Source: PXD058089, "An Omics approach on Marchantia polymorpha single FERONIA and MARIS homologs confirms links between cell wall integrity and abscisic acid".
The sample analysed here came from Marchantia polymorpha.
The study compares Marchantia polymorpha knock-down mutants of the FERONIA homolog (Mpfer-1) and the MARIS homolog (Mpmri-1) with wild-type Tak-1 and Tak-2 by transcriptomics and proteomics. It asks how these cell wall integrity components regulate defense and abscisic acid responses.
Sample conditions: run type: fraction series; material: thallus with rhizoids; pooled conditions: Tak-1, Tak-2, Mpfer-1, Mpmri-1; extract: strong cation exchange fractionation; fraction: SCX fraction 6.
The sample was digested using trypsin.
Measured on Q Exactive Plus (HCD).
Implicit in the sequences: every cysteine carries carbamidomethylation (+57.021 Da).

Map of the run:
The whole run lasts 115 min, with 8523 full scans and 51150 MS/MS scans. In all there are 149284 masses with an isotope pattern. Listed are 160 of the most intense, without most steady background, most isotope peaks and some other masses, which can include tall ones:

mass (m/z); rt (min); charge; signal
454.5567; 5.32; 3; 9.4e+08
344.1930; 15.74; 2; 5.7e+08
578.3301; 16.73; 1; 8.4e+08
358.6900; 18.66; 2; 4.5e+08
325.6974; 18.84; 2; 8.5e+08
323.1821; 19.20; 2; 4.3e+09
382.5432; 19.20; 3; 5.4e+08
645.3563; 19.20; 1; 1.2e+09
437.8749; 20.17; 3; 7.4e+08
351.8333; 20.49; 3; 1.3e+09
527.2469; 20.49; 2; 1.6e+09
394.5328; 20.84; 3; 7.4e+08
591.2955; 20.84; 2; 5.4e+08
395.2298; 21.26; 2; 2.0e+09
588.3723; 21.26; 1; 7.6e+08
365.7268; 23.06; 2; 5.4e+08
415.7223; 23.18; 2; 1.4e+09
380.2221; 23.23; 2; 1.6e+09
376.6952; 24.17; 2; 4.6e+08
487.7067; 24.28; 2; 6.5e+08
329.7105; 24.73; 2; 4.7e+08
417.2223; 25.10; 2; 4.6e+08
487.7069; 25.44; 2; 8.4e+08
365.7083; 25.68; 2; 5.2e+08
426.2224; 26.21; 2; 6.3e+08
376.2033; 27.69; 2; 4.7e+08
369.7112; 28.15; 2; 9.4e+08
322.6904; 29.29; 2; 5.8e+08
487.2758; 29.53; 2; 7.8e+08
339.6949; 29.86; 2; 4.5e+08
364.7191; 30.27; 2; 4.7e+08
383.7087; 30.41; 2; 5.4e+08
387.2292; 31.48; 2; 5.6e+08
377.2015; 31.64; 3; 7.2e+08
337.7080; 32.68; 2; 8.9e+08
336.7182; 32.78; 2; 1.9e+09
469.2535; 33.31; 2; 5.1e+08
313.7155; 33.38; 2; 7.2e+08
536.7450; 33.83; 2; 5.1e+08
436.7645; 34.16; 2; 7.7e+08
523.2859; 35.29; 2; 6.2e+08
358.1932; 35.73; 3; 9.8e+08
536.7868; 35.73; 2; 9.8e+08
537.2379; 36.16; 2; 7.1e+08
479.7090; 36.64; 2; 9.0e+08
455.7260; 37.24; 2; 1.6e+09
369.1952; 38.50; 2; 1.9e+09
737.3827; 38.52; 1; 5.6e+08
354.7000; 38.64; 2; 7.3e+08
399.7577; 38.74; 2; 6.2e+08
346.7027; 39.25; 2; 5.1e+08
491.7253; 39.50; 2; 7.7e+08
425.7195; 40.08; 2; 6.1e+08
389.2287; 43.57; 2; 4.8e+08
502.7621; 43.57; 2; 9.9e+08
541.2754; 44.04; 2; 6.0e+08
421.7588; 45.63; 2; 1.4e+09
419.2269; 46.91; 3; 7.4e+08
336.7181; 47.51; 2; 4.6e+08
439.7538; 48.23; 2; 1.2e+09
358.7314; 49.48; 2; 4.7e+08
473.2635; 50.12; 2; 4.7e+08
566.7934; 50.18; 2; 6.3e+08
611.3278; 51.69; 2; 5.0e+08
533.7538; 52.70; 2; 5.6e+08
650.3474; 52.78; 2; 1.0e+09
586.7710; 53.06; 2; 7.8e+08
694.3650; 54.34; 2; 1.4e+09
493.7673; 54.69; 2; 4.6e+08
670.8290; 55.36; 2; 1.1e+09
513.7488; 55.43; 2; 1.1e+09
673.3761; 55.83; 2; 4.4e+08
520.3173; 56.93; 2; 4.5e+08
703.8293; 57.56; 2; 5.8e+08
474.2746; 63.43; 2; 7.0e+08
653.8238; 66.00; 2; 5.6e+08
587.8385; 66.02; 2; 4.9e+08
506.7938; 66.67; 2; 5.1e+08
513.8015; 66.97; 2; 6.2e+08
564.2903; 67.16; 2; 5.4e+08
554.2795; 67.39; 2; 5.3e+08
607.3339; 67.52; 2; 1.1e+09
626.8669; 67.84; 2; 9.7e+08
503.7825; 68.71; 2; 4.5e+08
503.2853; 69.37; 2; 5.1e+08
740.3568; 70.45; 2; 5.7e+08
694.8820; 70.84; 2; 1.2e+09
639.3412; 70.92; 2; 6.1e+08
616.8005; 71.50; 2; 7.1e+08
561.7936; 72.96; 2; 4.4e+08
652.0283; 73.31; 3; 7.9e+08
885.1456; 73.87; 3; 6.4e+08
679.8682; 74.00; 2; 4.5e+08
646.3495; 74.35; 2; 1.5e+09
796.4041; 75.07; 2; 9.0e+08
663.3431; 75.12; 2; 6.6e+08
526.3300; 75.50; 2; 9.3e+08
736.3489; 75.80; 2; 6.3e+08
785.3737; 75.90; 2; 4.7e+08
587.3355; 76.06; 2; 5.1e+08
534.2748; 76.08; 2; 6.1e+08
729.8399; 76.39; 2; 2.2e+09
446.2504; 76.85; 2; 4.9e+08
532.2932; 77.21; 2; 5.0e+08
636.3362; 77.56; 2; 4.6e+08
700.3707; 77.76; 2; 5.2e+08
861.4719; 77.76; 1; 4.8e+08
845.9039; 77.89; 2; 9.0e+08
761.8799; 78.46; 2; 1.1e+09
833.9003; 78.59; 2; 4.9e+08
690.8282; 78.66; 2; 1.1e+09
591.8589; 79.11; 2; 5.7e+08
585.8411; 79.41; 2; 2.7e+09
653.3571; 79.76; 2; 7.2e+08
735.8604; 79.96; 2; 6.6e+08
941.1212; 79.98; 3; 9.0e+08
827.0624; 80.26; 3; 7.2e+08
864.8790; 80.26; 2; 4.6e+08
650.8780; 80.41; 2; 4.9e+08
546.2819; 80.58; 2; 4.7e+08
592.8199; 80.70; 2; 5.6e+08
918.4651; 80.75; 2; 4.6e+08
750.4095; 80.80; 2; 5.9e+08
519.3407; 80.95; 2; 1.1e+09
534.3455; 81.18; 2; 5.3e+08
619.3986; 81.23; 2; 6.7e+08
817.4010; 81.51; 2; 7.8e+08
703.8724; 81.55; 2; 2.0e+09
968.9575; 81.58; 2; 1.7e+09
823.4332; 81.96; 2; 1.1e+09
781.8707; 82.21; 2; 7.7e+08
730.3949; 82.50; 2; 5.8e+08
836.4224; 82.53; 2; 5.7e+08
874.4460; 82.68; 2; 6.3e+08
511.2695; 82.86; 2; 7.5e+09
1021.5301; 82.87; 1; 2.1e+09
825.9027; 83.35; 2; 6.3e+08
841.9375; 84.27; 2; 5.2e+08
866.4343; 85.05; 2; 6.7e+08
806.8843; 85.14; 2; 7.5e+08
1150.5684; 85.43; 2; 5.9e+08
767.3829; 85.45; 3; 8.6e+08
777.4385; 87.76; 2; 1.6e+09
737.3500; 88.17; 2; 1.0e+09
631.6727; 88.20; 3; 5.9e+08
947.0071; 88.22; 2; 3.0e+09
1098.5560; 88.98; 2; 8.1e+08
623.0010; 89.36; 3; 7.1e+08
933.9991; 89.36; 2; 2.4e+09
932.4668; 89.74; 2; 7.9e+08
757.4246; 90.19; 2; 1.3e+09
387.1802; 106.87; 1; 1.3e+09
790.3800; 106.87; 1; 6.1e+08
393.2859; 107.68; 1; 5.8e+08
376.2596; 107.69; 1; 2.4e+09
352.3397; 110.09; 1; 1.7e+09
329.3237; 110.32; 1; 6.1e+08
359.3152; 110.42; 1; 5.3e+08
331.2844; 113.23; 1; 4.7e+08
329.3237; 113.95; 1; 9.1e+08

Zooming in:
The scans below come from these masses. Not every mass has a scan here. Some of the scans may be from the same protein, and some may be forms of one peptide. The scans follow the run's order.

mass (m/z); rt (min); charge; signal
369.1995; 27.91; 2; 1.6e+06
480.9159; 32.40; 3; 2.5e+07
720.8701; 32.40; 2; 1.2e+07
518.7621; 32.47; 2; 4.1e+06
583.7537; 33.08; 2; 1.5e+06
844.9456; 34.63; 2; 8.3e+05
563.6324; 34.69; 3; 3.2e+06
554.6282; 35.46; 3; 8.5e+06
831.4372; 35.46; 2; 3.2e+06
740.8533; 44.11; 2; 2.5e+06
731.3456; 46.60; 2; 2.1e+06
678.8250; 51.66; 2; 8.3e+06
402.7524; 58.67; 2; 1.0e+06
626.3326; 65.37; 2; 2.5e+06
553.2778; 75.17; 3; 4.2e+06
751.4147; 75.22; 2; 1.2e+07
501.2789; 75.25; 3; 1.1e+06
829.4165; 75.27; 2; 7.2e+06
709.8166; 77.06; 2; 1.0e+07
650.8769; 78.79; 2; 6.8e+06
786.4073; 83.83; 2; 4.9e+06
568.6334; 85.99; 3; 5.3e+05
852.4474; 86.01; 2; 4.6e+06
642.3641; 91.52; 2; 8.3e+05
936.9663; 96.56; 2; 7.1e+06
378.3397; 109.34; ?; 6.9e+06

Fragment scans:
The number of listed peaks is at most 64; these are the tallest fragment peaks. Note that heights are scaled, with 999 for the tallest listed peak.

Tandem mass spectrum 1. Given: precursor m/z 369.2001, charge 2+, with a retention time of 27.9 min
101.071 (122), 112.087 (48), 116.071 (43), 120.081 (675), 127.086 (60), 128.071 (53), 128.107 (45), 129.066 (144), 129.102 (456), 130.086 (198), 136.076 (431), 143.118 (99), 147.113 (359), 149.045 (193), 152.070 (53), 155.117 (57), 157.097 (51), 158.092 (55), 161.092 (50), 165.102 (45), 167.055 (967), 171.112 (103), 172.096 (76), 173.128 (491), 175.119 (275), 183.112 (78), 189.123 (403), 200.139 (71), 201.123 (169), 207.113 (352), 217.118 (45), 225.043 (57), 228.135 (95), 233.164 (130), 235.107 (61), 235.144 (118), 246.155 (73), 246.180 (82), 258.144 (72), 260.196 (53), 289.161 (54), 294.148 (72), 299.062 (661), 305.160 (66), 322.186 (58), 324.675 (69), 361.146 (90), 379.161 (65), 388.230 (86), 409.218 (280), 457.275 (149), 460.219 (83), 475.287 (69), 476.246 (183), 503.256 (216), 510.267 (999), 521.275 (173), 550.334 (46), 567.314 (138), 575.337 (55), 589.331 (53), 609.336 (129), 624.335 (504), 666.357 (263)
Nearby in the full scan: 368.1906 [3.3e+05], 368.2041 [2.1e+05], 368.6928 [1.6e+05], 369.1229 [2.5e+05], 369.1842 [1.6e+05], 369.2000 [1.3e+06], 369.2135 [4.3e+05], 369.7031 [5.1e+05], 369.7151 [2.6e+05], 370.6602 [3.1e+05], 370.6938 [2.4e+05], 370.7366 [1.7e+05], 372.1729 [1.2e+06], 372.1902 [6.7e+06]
Best hit: AGVTSFR
Estimated probability: 99%
Protein: TOG domain-containing protein (AXG93_1860s1130, A0A176VEH6)
Identified fragments: 101.071 a2; 112.087 imm. R-NH3; 120.081 imm. F; 129.066 b2; 158.092 y1-NH3; 175.119 y1; 200.139 a3; 228.135 b3; 258.144 int(GVT); 305.160 y2-NH3; 322.186 y2; 324.675 y6-H2O++; 409.218 y3; 510.267 y4; 609.336 y5; 666.357 y6

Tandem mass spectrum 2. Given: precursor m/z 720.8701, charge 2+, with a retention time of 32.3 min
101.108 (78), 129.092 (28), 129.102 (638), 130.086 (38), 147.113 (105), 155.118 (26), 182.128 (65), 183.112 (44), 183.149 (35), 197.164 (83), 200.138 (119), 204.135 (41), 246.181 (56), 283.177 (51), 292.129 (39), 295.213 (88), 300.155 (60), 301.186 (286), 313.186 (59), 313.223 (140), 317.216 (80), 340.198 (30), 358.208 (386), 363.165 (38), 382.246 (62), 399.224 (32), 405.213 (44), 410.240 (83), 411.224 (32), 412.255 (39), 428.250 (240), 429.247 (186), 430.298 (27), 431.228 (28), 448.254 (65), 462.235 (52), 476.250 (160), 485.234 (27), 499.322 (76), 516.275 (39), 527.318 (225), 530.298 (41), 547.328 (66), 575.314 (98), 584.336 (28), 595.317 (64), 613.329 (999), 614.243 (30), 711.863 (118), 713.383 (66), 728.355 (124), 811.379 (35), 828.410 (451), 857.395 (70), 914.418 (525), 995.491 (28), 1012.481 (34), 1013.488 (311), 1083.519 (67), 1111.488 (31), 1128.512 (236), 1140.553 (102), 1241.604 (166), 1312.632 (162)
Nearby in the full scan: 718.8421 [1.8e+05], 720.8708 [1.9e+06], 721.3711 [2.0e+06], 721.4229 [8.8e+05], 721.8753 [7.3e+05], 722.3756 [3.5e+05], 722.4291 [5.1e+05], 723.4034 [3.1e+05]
Best hit: KALDVGEDPSAGPGK
Estimated probability: 99%
Protein: Uncharacterized protein (MARPO_0018s0008, A0A2R6XFC9)
Identified fragments: 101.108 a1; 129.102 y1-H2O; 130.086 y1-NH3; 147.113 y1; 182.128 b2-H2O; 183.112 b2-NH3; 200.138 b2; 204.135 y2; 283.177 y3-H2O; 295.213 b3-H2O; 300.155 int(ALD); 301.186 y3; 313.223 b3; 340.198 y4-H2O; 358.208 y4; 399.224 int(ALDV); 410.240 b4-H2O; 411.224 b4-NH3; 428.250 b4; 429.247 y5; 499.322 a5; 516.275 y6; 527.318 b5; 584.336 b6; 595.317 y7-H2O; 613.329 y7; 711.863 parent-H2O++; 713.383 b7; 728.355 y8; 811.379 b8-NH3; 828.410 b8; 857.395 y9; 914.418 y10; 995.491 y11-H2O; 1012.481 b10; 1013.488 y11; 1083.519 b11; 1111.488 y12-NH3; 1128.512 y12; 1140.553 b12; 1241.604 y13; 1312.632 y14

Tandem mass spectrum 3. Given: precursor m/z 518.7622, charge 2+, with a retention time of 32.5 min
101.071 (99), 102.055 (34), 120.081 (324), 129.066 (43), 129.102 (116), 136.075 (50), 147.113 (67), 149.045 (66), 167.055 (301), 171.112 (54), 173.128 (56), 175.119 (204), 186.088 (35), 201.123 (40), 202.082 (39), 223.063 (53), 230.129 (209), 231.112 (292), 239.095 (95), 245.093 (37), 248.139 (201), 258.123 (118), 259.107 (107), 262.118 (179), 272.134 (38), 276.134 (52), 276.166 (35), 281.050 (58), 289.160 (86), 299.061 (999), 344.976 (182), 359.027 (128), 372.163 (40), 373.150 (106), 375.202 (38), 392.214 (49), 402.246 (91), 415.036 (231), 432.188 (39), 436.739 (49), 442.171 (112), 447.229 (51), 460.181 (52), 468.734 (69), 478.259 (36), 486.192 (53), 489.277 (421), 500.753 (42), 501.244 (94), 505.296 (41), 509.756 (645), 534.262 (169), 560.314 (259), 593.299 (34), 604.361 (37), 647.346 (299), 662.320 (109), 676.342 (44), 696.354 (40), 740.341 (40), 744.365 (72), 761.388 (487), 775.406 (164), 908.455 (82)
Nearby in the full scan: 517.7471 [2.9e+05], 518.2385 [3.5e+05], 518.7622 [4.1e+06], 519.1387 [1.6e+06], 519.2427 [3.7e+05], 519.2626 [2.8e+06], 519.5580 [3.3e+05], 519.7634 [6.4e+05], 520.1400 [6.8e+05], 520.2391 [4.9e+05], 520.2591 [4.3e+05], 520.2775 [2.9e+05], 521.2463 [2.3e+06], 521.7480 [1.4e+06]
Best hit: FNLQSGQSR
Estimated probability: 99%
Protein: Small-subunit processome Utp21 domain-containing protein (Mp_3g13780, A0AAF6B0I2)
Identified fragments: 101.071 imm. Q; 120.081 imm. F; 175.119 y1; 245.093 b2-NH3; 262.118 b2; 375.202 b3; 447.229 y4; 509.756 parent-H2O++; 534.262 y5; 662.320 y6; 775.406 y7
Another precursor seems to contribute: LGNM(+15.99)VLGTSK (2+), giving 147.113 y1; 171.112 b2; 392.214 y4; 432.188 b4; 505.296 y5; 604.361 y6

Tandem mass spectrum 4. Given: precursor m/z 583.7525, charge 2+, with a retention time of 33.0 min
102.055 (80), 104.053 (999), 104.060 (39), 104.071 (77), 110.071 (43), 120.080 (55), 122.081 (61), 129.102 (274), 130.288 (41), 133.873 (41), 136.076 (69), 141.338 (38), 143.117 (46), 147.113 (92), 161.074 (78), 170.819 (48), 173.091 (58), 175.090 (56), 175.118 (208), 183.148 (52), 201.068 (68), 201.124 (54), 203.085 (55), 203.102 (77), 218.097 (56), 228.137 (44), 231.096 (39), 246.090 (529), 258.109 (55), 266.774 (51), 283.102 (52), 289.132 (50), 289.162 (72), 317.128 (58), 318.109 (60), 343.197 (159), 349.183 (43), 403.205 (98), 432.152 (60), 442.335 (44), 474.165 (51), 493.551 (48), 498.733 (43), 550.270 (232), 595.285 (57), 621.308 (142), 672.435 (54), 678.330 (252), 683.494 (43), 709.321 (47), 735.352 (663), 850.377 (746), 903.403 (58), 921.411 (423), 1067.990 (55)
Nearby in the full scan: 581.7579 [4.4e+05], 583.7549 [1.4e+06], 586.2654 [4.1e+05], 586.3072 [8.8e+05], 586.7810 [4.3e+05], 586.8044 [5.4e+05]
Best hit: GGMADGGAFNNR
Estimated probability: 99%
Protein: Uncharacterized protein (AXG93_3506s1050, A0A176VM96)
Identified fragments: 104.053 imm. M; 120.080 imm. F; 175.090 int(MA-CO); 175.118 y1; 203.085 int(MA); 218.097 a3; 246.090 b3; 289.132 a4; 289.162 y2; 317.128 b4; 318.109 int(MAD); 403.205 y3; 432.152 b5; 550.270 y4; 621.308 y5; 678.330 y6; 735.352 y7; 850.377 y8; 903.403 y9-H2O; 921.411 y9

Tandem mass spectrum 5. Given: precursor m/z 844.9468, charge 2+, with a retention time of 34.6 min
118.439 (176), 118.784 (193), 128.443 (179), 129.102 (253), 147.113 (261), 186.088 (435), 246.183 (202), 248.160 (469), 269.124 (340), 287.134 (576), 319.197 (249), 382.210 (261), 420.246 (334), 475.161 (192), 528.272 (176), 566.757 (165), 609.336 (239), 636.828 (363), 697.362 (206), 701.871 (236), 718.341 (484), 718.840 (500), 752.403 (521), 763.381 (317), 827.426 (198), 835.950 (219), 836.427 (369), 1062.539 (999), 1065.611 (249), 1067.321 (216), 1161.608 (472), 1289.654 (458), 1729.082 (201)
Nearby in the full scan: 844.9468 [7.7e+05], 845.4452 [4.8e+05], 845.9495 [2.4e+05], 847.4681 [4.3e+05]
Best hit: GQTIQVGNKDEVTATK
Estimated probability: 99%
Protein: a variant or close relative of Uncharacterized protein (MARPO_0018s0008, A0A2R6XFC9)
Identified fragments: 129.102 y1-H2O; 147.113 y1; 186.088 b2; 248.160 y2; 269.124 b3-H2O; 287.134 b3; 319.197 y3; 382.210 b4-H2O; 420.246 y4; 528.272 b5; 609.336 b6-H2O; 636.828 y12-NH3++; 752.403 y14++; 763.381 y7; 836.427 parent-NH3++; 1062.539 y10; 1161.608 y11

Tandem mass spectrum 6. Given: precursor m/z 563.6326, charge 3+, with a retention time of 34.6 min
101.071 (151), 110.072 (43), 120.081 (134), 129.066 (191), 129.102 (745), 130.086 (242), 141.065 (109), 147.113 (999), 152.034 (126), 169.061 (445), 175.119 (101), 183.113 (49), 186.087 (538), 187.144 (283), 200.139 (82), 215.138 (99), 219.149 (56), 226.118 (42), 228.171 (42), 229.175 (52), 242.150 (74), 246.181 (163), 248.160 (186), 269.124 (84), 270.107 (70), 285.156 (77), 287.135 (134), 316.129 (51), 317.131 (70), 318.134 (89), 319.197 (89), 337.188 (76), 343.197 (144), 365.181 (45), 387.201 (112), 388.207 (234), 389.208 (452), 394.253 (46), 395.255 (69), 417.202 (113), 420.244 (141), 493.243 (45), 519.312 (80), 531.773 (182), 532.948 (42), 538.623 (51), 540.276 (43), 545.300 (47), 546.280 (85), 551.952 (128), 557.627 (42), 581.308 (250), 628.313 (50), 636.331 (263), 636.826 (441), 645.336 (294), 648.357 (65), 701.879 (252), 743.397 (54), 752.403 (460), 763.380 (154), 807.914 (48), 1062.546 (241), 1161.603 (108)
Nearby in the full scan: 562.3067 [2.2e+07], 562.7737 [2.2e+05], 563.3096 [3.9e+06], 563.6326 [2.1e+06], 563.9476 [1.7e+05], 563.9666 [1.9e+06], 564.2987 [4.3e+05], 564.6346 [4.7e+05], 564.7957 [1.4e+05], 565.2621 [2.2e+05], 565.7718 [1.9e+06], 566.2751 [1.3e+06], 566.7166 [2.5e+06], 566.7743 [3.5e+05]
Same neutral mass as scan 5, in a different charge state and at about the same time. The peaks in common include scan 5's y1, y2, y3, y4, y7, y10, y11 and y14++.
Best hit: GQTIQVGNKDEVTATK
Estimated probability: 99%
Protein: a variant or close relative of Uncharacterized protein (MARPO_0018s0008, A0A2R6XFC9)
Identified fragments: 101.071 imm. Q; 129.102 y1-H2O; 130.086 y1-NH3; 147.113 y1; 169.061 b2-NH3; 186.087 b2; 187.144 int(TI-CO); 215.138 int(TI); 242.150 int(IQ); 248.160 y2; 269.124 b3-H2O; 270.107 b3-NH3; 285.156 int(QVG); 287.135 b3; 319.197 y3; 343.197 int(QTI); 420.244 y4; 519.312 y5; 531.773 y10++; 557.627 parent-H2O+++; 581.308 y11++; 636.331 y12-H2O++; 636.826 y12-NH3++; 645.336 y12++; 648.357 y6; 701.879 y13++; 743.397 y14-H2O++; 752.403 y14++; 763.380 y7; 807.914 y15-NH3++; 1062.546 y10; 1161.603 y11

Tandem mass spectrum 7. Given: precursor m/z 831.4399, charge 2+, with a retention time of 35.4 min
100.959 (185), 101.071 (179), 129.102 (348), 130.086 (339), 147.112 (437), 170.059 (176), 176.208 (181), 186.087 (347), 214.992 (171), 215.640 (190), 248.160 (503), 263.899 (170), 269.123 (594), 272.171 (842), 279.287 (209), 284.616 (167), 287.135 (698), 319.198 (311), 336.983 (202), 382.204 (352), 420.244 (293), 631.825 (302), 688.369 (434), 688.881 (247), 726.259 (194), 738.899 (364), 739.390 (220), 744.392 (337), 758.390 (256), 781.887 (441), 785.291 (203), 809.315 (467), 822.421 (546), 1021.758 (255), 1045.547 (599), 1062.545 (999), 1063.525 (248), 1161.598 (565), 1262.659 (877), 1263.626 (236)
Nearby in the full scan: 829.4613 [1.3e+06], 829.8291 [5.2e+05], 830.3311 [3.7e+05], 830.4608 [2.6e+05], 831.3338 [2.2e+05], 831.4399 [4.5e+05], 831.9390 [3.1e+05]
Best hit: GQTITVGNKDEVTATK
Estimated probability: 99%
Protein: Uncharacterized protein (MARPO_0018s0008, A0A2R6XFC9)
Identified fragments: 101.071 imm. Q; 129.102 y1-H2O; 130.086 y1-NH3; 147.112 y1; 186.087 b2; 248.160 y2; 269.123 b3-H2O; 287.135 b3; 319.198 y3; 382.204 b4-H2O; 420.244 y4; 631.825 y12++; 688.369 y13++; 738.899 y14++; 758.390 b15++; 1062.545 y10; 1161.598 y11; 1262.659 y12

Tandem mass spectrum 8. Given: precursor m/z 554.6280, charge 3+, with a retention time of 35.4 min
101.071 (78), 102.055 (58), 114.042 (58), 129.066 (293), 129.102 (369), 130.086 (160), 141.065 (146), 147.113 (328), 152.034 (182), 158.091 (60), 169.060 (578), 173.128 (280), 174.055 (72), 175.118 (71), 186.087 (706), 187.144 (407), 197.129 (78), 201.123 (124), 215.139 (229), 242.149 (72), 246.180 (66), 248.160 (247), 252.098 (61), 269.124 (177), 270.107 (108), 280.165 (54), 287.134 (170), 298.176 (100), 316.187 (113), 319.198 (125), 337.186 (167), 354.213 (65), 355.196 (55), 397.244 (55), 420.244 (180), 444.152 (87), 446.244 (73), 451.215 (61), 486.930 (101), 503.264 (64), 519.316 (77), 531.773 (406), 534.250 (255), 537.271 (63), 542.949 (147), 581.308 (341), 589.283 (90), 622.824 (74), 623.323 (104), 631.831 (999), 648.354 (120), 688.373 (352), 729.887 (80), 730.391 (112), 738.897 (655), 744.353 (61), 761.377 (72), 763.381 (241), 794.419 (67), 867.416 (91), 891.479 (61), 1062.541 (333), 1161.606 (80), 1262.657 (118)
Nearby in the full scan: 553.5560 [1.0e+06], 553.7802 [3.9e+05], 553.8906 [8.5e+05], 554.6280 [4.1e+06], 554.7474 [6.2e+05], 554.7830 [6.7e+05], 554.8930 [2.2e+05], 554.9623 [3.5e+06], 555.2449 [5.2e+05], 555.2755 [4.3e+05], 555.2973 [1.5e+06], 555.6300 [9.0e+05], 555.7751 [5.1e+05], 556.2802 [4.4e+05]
The same neutral mass as scan 7, at another charge and at about the same time. Recurring here: scan 7's y3, y4, y10, y11, y12, y12++, y13++ and y14++.
Best hit: GQTITVGNKDEVTATK
Estimated probability: 99%
Protein: Uncharacterized protein (MARPO_0018s0008, A0A2R6XFC9)
Identified fragments: 101.071 imm. Q; 102.055 imm. E; 129.102 y1-H2O; 130.086 y1-NH3; 147.113 y1; 158.091 a2; 169.060 b2-NH3; 173.128 int(TV-CO); 186.087 b2; 187.144 int(TI-CO); 197.129 int(TI-H2O); 201.123 int(TV); 215.139 int(TI); 248.160 y2; 269.124 b3-H2O; 270.107 b3-NH3; 287.134 b3; 298.176 int(TIT-H2O); 316.187 int(TIT); 319.198 y3; 420.244 y4; 446.244 y8++; 503.264 y9++; 519.316 y5; 531.773 y10++; 581.308 y11++; 622.824 y12-H2O++; 623.323 y12-NH3++; 631.831 y12++; 648.354 y6; 688.373 y13++; 729.887 y14-H2O++; 730.391 y14-H2O++ isotope; 738.897 y14++; 763.381 y7; 794.419 y15-NH3++; 891.479 y8; 1062.541 y10; 1161.606 y11; 1262.657 y12

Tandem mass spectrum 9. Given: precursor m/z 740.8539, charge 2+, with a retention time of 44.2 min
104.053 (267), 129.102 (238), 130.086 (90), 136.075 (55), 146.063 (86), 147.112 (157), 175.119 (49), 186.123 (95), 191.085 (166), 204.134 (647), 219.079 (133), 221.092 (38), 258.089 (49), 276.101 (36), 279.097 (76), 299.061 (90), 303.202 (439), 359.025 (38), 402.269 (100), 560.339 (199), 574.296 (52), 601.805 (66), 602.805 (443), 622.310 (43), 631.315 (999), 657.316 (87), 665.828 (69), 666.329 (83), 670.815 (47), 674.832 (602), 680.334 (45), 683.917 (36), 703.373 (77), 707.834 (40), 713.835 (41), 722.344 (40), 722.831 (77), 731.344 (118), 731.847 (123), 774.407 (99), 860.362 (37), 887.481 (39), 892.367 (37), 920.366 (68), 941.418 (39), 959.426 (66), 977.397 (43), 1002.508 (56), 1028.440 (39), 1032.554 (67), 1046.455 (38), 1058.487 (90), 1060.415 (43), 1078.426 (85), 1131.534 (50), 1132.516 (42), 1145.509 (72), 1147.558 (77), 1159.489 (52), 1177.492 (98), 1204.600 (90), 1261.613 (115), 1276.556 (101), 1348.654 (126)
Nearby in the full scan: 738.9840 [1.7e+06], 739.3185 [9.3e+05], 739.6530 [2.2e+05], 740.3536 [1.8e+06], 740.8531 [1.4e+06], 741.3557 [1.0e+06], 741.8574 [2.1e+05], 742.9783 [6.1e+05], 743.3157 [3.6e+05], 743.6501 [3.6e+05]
Best hit: YDAEDLAAAKEER
Estimated probability: 45%
Protein: TOG domain-containing protein (AXG93_1860s1130, A0A176VEH6), if the peptide is right
Identified fragments: 136.075 imm. Y; 175.119 y1; 279.097 b2; 601.805 y11++; 703.373 y6; 731.847 parent-H2O++; 774.407 y7; 887.481 y8; 1002.508 y9

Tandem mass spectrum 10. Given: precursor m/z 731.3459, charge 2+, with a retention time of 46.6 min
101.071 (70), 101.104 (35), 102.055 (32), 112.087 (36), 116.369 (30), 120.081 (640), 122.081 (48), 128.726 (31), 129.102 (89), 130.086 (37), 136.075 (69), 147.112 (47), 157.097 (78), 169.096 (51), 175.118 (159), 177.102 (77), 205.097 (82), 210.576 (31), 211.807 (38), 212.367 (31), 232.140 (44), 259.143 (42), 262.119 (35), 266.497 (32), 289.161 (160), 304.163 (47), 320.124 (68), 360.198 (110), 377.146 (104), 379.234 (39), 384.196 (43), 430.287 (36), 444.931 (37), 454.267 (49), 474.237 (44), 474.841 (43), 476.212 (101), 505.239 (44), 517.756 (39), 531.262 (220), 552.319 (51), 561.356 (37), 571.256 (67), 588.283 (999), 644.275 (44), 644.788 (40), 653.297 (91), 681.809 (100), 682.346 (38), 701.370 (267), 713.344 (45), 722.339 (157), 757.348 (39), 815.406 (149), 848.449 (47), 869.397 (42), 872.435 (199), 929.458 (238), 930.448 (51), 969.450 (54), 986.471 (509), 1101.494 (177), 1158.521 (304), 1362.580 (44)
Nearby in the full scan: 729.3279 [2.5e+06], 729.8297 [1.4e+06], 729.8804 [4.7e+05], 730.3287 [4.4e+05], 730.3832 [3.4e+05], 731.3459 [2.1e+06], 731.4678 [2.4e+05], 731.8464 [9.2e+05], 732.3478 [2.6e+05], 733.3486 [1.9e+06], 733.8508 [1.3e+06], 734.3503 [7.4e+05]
Best hit: VGFGDGGGNIGGNAGGR
Estimated probability: 99%
Protein: Uncharacterized protein (AXG93_3040s1400, A0A176W1K4)
Identified fragments: 112.087 imm. R-NH3; 120.081 imm. F; 129.102 a2; 157.097 b2; 175.118 y1; 177.102 int(GF-CO); 205.097 int(GF); 232.140 y2; 262.119 int(GFG); 289.161 y3; 304.163 b3; 320.124 int(FGD); 360.198 y4; 377.146 int(GFGD); 474.237 y5; 476.212 b5; 531.262 y6; 571.256 y7-NH3; 588.283 y7; 644.788 y15-NH3++; 653.297 y15++; 681.809 y16++; 701.370 y8; 722.339 parent-H2O++; 815.406 y9; 872.435 y10; 929.458 y11; 969.450 y12-NH3; 986.471 y12; 1101.494 y13; 1158.521 y14

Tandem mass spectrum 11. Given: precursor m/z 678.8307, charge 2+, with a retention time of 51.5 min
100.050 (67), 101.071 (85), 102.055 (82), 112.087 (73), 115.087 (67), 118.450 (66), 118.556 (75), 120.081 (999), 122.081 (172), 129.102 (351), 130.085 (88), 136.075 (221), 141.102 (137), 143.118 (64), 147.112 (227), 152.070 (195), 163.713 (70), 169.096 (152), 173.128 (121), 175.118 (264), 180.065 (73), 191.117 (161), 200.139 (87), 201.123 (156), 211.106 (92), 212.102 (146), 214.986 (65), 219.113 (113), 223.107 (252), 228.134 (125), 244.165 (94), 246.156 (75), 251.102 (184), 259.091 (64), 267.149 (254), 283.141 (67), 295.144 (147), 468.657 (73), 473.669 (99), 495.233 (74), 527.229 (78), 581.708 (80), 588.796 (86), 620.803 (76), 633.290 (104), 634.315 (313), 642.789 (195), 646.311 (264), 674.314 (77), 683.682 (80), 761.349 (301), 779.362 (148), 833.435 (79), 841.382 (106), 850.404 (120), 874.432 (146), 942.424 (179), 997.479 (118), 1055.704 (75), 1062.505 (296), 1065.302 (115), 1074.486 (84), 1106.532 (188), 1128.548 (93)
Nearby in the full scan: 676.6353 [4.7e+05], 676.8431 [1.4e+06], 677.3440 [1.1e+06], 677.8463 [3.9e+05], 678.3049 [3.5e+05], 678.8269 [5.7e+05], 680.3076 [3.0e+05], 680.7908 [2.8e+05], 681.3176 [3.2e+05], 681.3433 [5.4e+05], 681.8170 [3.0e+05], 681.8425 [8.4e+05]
Best hit: FFSTIQDQQSR
Estimated probability: 98%
Protein: Small-subunit processome Utp21 domain-containing protein (Mp_3g13780, A0AAF6B0I2)
Identified fragments: 101.071 imm. Q; 112.087 imm. R-NH3; 120.081 imm. F; 175.118 y1; 267.149 a2; 295.144 b2; 633.290 y5; 761.349 y6; 874.432 y7; 1062.505 y9
Another precursor seems to contribute: APNMTNSLCGYK (2+), giving 147.112 y1; 169.096 b2; 283.141 b3; 527.229 y4; 841.382 y7; 942.424 y8

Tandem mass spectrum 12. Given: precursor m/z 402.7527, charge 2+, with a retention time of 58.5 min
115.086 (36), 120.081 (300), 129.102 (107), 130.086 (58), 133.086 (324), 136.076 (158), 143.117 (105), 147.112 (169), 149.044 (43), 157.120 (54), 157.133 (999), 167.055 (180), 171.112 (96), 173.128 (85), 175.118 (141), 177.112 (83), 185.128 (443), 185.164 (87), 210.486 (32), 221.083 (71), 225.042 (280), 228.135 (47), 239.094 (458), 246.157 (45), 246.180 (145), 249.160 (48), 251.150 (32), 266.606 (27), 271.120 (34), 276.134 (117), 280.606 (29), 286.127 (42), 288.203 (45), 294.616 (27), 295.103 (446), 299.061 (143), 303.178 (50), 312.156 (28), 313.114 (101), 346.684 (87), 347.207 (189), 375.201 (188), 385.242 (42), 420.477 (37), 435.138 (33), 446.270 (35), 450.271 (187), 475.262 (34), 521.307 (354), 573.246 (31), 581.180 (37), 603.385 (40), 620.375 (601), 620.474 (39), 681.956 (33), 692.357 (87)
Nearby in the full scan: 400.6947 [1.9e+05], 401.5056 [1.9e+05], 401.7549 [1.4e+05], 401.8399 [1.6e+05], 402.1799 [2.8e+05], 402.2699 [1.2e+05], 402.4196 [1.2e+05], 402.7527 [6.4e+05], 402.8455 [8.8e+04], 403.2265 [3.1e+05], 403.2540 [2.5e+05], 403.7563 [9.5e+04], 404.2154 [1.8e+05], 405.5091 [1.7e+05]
Best hit: ALVAGFVK
Estimated probability: 98%
Protein: protein-serine/threonine phosphatase (AXG93_3817s1250, A0A176W298)
Identified fragments: 120.081 imm. F; 129.102 y1-H2O; 130.086 y1-NH3; 143.117 int(VA-CO); 147.112 y1; 157.133 a2; 171.112 int(VA); 185.128 b2; 228.135 int(VAG); 246.180 y2; 276.134 int(AGF); 375.201 int(VAGF); 450.271 y4; 521.307 y5; 620.375 y6

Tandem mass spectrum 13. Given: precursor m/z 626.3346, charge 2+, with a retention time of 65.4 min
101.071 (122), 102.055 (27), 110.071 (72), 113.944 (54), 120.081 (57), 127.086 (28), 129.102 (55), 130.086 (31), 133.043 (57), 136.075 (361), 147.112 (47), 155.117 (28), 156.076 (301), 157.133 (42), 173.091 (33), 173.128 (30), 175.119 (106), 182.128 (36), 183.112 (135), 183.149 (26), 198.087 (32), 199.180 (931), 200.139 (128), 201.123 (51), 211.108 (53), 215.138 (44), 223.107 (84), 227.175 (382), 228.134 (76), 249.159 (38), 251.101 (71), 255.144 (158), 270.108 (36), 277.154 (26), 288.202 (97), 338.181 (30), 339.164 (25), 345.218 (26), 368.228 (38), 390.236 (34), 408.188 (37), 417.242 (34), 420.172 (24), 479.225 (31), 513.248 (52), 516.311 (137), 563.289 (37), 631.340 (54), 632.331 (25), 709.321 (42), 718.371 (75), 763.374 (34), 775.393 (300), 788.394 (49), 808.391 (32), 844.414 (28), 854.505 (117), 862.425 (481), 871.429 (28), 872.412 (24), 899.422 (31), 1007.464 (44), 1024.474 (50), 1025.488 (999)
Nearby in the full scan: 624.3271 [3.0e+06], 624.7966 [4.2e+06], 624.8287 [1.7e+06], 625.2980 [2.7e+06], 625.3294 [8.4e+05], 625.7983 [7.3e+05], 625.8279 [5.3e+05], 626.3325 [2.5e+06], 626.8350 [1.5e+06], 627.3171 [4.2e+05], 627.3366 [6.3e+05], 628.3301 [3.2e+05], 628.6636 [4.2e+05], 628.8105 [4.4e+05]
Best hit: LIYSGSDVELR
Estimated probability: 99%
Protein: Small-subunit processome Utp21 domain-containing protein (Mp_3g13780, A0AAF6B0I2)
Identified fragments: 102.055 imm. E; 136.075 imm. Y; 175.119 y1; 199.180 a2; 223.107 int(YS-CO); 227.175 b2; 249.159 int(IY-CO); 251.101 int(YS); 277.154 int(IY); 288.202 y2; 390.236 b3; 417.242 y3; 513.248 y9++; 516.311 y4; 631.340 y5; 718.371 y6; 775.393 y7; 844.414 y8-H2O; 862.425 y8; 1025.488 y9

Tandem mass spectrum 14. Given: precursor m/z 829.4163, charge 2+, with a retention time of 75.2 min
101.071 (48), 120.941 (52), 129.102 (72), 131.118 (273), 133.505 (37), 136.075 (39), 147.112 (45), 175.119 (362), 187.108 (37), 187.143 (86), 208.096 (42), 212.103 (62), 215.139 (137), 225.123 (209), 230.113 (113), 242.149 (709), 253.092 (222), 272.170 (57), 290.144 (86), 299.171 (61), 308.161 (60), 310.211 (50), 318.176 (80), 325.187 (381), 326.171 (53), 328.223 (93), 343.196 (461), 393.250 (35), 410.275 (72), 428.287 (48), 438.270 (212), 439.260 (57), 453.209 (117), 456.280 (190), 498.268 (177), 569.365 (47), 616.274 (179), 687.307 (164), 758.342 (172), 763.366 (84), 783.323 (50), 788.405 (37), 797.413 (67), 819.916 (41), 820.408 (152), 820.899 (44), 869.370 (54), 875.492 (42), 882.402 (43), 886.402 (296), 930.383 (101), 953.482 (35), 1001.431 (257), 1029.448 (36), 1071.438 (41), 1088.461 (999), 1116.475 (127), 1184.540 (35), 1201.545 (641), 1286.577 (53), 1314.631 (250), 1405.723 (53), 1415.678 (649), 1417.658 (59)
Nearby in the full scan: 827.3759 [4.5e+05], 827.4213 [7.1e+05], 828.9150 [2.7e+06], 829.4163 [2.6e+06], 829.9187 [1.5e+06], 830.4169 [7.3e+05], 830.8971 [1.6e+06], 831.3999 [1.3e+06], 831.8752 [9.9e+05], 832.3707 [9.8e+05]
Best hit: IQTLLSDQAAYYDR with an M+1 precursor
Estimated probability: 90%
Protein: Nucleoporin NSP1-like C-terminal domain-containing protein (AXG93_1052s1190, A0A176VWN8)
Identified fragments: 101.071 imm. Q; 136.075 imm. Y; 175.119 y1; 187.143 int(TL-CO); 212.103 int(QT-H2O); 215.139 int(TL); 225.123 b2-NH3; 230.113 int(QT); 242.149 b2; 290.144 y2; 310.211 int(TLL-H2O); 325.187 b3-H2O; 326.171 b3-NH3; 328.223 int(TLL); 343.196 b3; 428.287 a4; 438.270 b4-H2O; 453.209 y3; 456.280 b4; 569.365 b5; 616.274 y4; 687.307 y5; 758.342 y6; 763.366 y13-H2O++; 869.370 y7-NH3; 886.402 y7; 953.482 b9-NH3; 1001.431 y8; 1071.438 y9-NH3; 1088.461 y9; 1201.545 y10; 1314.631 y11; 1415.678 y12

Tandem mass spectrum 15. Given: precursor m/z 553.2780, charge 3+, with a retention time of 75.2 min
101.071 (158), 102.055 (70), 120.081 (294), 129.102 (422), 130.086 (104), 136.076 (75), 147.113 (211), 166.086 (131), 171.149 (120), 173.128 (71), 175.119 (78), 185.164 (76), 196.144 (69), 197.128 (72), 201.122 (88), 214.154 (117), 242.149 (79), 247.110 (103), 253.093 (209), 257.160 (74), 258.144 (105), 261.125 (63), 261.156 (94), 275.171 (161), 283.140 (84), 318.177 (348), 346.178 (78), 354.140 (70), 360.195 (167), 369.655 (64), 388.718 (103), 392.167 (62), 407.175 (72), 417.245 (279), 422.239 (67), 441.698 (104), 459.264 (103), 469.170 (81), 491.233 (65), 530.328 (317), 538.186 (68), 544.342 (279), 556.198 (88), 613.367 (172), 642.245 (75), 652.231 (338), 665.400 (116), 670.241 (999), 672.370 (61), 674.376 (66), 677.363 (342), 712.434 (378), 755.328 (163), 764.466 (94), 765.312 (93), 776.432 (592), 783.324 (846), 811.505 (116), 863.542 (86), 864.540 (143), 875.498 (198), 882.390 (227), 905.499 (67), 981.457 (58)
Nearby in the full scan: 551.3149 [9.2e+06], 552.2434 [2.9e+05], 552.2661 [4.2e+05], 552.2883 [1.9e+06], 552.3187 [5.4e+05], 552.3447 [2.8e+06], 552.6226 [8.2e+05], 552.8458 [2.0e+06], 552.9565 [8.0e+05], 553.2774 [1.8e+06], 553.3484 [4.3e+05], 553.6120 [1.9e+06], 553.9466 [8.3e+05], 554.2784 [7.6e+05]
Best hit: DHTDSNIVVM(+15.99)LVGNK
Estimated probability: 99%
Protein: Uncharacterized protein (MARPO_0018s0008, A0A2R6XFC9)
Identified fragments: 129.102 y1-H2O; 130.086 y1-NH3; 147.113 y1; 247.110 int(VM(+15.99)); 253.093 b2; 261.125 int(M(+15.99)L); 261.156 y2; 318.177 y3; 346.178 int(VVM(+15.99)); 354.140 b3; 360.195 int(VM(+15.99)L); 388.718 y7++; 392.167 b7++; 417.245 y4; 441.698 b8++; 459.264 int(IVVM(+15.99)); 469.170 b4; 491.233 b9++; 530.328 y5; 538.186 b5-H2O; 556.198 b5; 613.367 y6-CH4SO; 642.245 a6; 652.231 b6-H2O; 670.241 b6; 677.363 y6; 712.434 y7-CH4SO; 755.328 a7; 765.312 b7-H2O; 776.432 y7; 783.324 b7; 811.505 y8-CH4SO; 875.498 y8; 882.390 b8; 981.457 b9

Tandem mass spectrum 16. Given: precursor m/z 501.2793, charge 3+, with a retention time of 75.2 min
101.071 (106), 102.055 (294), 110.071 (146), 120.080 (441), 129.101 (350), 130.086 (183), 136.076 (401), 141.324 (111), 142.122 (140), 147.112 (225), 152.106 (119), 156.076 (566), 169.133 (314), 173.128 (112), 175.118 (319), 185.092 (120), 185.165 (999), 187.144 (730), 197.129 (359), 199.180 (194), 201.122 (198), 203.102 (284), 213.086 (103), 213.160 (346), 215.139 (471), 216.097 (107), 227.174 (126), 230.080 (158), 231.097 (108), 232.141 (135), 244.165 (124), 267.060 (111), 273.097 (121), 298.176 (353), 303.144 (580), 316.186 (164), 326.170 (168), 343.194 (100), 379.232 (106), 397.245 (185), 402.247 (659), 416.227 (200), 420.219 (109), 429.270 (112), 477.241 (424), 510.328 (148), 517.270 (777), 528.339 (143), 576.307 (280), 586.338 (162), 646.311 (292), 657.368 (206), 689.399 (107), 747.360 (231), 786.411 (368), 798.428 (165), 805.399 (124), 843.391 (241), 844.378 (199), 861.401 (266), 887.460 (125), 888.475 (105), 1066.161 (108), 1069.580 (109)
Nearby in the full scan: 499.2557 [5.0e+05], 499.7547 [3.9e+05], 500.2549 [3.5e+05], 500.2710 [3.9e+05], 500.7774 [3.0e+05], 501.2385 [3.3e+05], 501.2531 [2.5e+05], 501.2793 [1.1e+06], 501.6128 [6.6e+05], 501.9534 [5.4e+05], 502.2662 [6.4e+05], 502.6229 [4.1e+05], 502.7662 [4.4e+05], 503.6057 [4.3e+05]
Best hit: VITTLINTEDGGIR
Estimated probability: 99%
Protein: TOG domain-containing protein (AXG93_1860s1130, A0A176VEH6)
Identified fragments: 102.055 imm. E; 175.118 y1; 185.165 a2; 213.160 b2; 298.176 int(ITT-H2O); 316.186 int(ITT); 397.245 b4-H2O; 402.247 y4; 429.270 int(ITTL); 510.328 b5-H2O; 517.270 y5; 528.339 b5; 646.311 y6; 747.360 y7; 843.391 y8-H2O; 844.378 y8-NH3; 861.401 y8

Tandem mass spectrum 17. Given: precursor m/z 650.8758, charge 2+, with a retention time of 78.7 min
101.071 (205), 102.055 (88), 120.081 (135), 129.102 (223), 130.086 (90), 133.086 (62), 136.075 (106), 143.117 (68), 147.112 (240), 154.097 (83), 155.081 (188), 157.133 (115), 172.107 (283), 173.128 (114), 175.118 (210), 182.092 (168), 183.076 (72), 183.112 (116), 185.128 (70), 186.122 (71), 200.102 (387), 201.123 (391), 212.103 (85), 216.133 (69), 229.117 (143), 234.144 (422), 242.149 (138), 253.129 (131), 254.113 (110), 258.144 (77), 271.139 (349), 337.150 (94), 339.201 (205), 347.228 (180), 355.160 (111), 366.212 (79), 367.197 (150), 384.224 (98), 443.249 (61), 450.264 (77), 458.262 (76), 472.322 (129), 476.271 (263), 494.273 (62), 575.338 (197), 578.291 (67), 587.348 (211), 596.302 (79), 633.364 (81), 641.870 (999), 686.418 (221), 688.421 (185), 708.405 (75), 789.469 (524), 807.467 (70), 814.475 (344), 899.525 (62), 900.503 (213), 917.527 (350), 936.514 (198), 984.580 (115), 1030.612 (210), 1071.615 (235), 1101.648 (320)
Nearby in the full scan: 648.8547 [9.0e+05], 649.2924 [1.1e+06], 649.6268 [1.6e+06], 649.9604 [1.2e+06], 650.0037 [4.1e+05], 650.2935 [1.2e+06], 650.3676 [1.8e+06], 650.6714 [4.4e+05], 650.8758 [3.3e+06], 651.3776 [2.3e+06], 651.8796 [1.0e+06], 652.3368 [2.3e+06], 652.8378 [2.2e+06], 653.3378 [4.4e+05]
Best hit: QAALQTLVEISK
Estimated probability: 99%
Protein: TOG domain-containing protein (AXG93_1860s1130, A0A176VEH6)
Identified fragments: 101.071 a1; 102.055 imm. E; 129.102 y1-H2O; 130.086 y1-NH3; 147.112 y1; 157.133 int(AL-CO); 172.107 a2; 173.128 int(IS-CO); 182.092 b2-H2O; 183.076 b2-NH3; 183.112 int(IS-H2O); 185.128 int(AL); 200.102 b2; 201.123 int(IS); 216.133 y2-H2O; 229.117 int(VE); 234.144 y2; 242.149 int(LQ); 253.129 b3-H2O; 254.113 b3-NH3; 271.139 b3; 347.228 y3; 366.212 b4-H2O; 367.197 b4-NH3; 384.224 b4; 443.249 int(TLVE); 450.264 y8-H2O++; 458.262 y4-H2O; 476.271 y4; 494.273 b5-H2O; 575.338 y5; 596.302 b6-NH3; 641.870 parent-H2O++; 688.421 y6; 708.405 b7-H2O; 789.469 y7; 807.467 b8-H2O; 899.525 y8-H2O; 900.503 y8-NH3; 917.527 y8; 936.514 b9-H2O; 1030.612 y9; 1101.648 y10

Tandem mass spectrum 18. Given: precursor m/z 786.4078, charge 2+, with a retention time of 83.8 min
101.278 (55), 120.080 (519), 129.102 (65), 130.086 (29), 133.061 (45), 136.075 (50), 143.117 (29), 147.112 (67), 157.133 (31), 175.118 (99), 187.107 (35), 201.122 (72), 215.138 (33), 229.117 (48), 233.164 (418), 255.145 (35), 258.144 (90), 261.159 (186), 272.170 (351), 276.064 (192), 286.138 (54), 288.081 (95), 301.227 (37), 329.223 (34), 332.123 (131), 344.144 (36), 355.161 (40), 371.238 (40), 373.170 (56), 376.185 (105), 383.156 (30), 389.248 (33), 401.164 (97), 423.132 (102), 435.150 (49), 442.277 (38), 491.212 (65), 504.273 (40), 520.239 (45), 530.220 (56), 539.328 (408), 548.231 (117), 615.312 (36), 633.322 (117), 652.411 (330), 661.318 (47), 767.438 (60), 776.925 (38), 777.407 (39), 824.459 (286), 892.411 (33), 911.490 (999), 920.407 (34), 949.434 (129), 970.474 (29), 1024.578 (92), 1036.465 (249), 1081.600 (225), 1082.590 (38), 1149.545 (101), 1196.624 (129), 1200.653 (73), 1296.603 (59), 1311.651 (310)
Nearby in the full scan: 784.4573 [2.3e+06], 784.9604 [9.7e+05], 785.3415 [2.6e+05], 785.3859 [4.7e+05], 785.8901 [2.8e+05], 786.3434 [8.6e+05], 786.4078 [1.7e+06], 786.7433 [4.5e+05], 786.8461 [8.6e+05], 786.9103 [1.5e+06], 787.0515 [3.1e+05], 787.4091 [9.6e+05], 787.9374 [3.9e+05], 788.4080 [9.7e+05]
Best hit: FLDDGISGDLPAVPR
Estimated probability: 99%
Protein: Uncharacterized protein (AXG93_3506s1050, A0A176VM96)
Identified fragments: 120.080 imm. F; 175.118 y1; 201.122 int(IS); 229.117 int(LD); 233.164 a2; 255.145 y2-NH3; 258.144 int(GIS); 261.159 b2; 272.170 y2; 286.138 int(DGI); 288.081 int(DDG); 344.144 int(LDD); 371.238 y3; 373.170 int(DGIS); 376.185 b3; 401.164 int(LDDG); 442.277 y4; 491.212 b4; 504.273 y10-NH3++; 520.239 a5; 530.220 b5-H2O; 539.328 y5; 548.231 b5; 633.322 a6; 652.411 y6; 661.318 b6; 767.438 y7; 777.407 parent-H2O++; 824.459 y8; 911.490 y9; 1024.578 y10; 1081.600 y11; 1196.624 y12; 1311.651 y13

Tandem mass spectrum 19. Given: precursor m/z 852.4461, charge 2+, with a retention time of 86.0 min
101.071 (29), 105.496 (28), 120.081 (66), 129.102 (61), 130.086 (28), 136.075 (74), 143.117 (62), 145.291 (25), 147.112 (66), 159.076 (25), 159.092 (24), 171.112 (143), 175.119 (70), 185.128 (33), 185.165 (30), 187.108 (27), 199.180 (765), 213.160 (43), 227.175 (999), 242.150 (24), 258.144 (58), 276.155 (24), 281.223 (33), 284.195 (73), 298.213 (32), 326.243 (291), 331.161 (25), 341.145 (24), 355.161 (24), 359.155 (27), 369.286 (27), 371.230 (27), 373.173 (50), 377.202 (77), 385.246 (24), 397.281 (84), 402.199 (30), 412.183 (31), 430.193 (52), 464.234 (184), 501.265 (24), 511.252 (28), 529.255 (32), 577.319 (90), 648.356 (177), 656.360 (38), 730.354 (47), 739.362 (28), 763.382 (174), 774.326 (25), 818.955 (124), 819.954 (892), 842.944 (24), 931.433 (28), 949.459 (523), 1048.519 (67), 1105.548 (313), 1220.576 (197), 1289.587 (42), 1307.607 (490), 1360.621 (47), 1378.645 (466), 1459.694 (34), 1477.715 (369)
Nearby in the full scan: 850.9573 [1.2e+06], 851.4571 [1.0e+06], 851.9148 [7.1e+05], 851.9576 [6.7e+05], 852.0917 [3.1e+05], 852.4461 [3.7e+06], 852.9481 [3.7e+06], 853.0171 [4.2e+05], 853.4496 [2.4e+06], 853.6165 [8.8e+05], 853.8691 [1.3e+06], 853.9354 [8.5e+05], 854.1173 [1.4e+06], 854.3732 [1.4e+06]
Best hit: LIVASDGVWDALSTEK
Estimated probability: 99%
Protein: protein-serine/threonine phosphatase (AXG93_3817s1250, A0A176W298)
Identified fragments: 129.102 y1-H2O; 130.086 y1-NH3; 143.117 int(VA-CO); 147.112 y1; 159.076 int(AS); 159.092 imm. W; 171.112 int(VA); 185.128 int(AL); 185.165 int(IV-CO); 199.180 a2; 213.160 int(IV); 227.175 b2; 258.144 y2-H2O; 276.155 y2; 284.195 int(IVA); 326.243 b3; 359.155 int(SDGV); 369.286 a4; 371.230 int(IVAS); 373.173 int(VASD); 377.202 y3; 397.281 b4; 464.234 y4; 577.319 y5; 648.356 y6; 656.360 b7; 730.354 y14-H2O++; 739.362 y14++; 763.382 y7; 949.459 y8; 1048.519 y9; 1105.548 y10; 1220.576 y11; 1289.587 y12-H2O; 1307.607 y12; 1378.645 y13; 1459.694 y14-H2O; 1477.715 y14

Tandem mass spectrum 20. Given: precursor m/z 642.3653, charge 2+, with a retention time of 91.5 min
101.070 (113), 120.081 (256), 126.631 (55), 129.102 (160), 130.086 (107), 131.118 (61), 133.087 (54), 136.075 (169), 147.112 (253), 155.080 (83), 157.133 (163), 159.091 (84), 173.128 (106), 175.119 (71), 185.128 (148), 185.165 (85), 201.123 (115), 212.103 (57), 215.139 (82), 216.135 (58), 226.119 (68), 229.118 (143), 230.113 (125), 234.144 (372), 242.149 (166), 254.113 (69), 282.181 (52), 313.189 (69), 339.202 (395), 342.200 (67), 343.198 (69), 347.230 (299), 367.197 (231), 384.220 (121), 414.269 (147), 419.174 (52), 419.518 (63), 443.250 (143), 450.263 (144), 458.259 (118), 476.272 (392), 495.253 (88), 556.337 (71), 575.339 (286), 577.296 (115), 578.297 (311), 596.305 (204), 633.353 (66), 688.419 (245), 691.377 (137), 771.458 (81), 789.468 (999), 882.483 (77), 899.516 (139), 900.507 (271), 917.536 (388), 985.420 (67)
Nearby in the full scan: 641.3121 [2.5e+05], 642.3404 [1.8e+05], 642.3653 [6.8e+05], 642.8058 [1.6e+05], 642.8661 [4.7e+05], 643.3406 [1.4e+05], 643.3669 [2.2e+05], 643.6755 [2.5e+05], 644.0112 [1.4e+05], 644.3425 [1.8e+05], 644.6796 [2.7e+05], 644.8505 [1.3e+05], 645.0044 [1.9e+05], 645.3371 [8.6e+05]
Against scan 17, this peptide measures about 17.02 Da lighter. Recurring here: scan 17's y1, y2, y3, y4, y5, y6, y7 and y8. Moved by the same mass: that scan's b3 to 254.113, b4 to 367.197.
Best hit: (-17.03)-QAALQTLVEISK
Estimated probability: 99%
Protein: TOG domain-containing protein (AXG93_1860s1130, A0A176VEH6)
Identified fragments: 101.070 imm. Q; 129.102 y1-H2O; 130.086 y1-NH3; 147.112 y1; 155.080 a2; 157.133 int(AL-CO); 173.128 int(IS-CO); 185.128 int(AL); 201.123 int(IS); 212.103 int(QT-H2O); 215.139 int(TL); 216.135 y2-H2O; 226.119 a3; 229.118 int(VE); 230.113 int(QT); 234.144 y2; 242.149 int(LQ); 254.113 b3; 313.189 int(ALQ); 339.202 a4; 342.200 int(LVE); 343.198 int(LQT); 347.230 y3; 367.197 b4; 384.220 int(AALQ); 443.250 int(TLVE); 450.263 y8-H2O++; 458.259 y4-H2O; 476.272 y4; 495.253 b5; 575.339 y5; 578.297 b6-H2O; 596.305 b6; 633.353 parent-H2O++; 688.419 y6; 691.377 b7-H2O; 771.458 y7-H2O; 789.468 y7; 899.516 y8-H2O; 900.507 y8-NH3; 917.536 y8

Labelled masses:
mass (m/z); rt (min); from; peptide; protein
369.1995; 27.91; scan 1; AGVTSFR; TOG domain-containing protein (A0A176VEH6)
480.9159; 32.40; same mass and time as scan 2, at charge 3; KALDVGEDPSAGPGK; Uncharacterized protein (A0A2R6XFC9)
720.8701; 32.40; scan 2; KALDVGEDPSAGPGK; Uncharacterized protein (A0A2R6XFC9)
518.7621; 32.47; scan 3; FNLQSGQSR; Small-subunit processome Utp21 domain-containing protein (A0AAF6B0I2)
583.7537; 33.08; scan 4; GGMADGGAFNNR; Uncharacterized protein (A0A176VM96)
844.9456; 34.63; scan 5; GQTIQVGNKDEVTATK; a variant or close relative of Uncharacterized protein (A0A2R6XFC9)
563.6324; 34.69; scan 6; GQTIQVGNKDEVTATK; a variant or close relative of Uncharacterized protein (A0A2R6XFC9)
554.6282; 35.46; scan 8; GQTITVGNKDEVTATK; Uncharacterized protein (A0A2R6XFC9)
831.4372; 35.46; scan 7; GQTITVGNKDEVTATK; Uncharacterized protein (A0A2R6XFC9)
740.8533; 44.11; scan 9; YDAEDLAAAKEER (only a guess); TOG domain-containing protein (A0A176VEH6), if the peptide is right
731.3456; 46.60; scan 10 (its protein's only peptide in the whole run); VGFGDGGGNIGGNAGGR; Uncharacterized protein (A0A176W1K4) (rests on one peptide)
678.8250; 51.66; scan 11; FFSTIQDQQSR; Small-subunit processome Utp21 domain-containing protein (A0AAF6B0I2)
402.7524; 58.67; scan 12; ALVAGFVK; protein-serine/threonine phosphatase (A0A176W298)
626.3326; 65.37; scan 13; LIYSGSDVELR; Small-subunit processome Utp21 domain-containing protein (A0AAF6B0I2)
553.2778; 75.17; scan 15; DHTDSNIVVM(+15.99)LVGNK; Uncharacterized protein (A0A2R6XFC9)
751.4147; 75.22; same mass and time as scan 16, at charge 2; VITTLINTEDGGIR; TOG domain-containing protein (A0A176VEH6)
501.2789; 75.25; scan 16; VITTLINTEDGGIR; TOG domain-containing protein (A0A176VEH6)
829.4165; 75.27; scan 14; IQTLLSDQAAYYDR with an M+1 precursor; Nucleoporin NSP1-like C-terminal domain-containing protein (A0A176VWN8)
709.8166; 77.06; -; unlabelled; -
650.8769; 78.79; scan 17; QAALQTLVEISK; TOG domain-containing protein (A0A176VEH6)
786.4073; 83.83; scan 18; FLDDGISGDLPAVPR; Uncharacterized protein (A0A176VM96)
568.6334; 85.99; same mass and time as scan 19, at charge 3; LIVASDGVWDALSTEK; protein-serine/threonine phosphatase (A0A176W298)
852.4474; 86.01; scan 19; LIVASDGVWDALSTEK; protein-serine/threonine phosphatase (A0A176W298)
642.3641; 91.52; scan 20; (-17.03)-QAALQTLVEISK; TOG domain-containing protein (A0A176VEH6)
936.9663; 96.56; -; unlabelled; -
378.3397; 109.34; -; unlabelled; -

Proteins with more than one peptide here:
- Scans 1, 16, 17 and 20: 3 peptides of TOG domain-containing protein (AXG93_1860s1130, A0A176VEH6). These scans cover residues 175-181 and 230-255 of its 353 residues. Scan 9 may belong here too.
- Scans 2, 5, 6, 7, 8 and 15: 4 peptides of Uncharacterized protein (MARPO_0018s0008, A0A2R6XFC9) or of its close relatives.
- Scans 3, 11 and 13: 3 peptides of Small-subunit processome Utp21 domain-containing protein (Mp_3g13780, A0AAF6B0I2). These scans cover residues 342-352, 453-461 and 632-642 of its 919 residues.
- Scans 4 and 18: 2 peptides of Uncharacterized protein (AXG93_3506s1050, A0A176VM96). These scans cover residues 204-218 and 1464-1475 of its 2219 residues.
- Scans 12 and 19: 2 peptides of protein-serine/threonine phosphatase (AXG93_3817s1250, A0A176W298). These scans cover residues 273-280 and 404-419 of its 581 residues.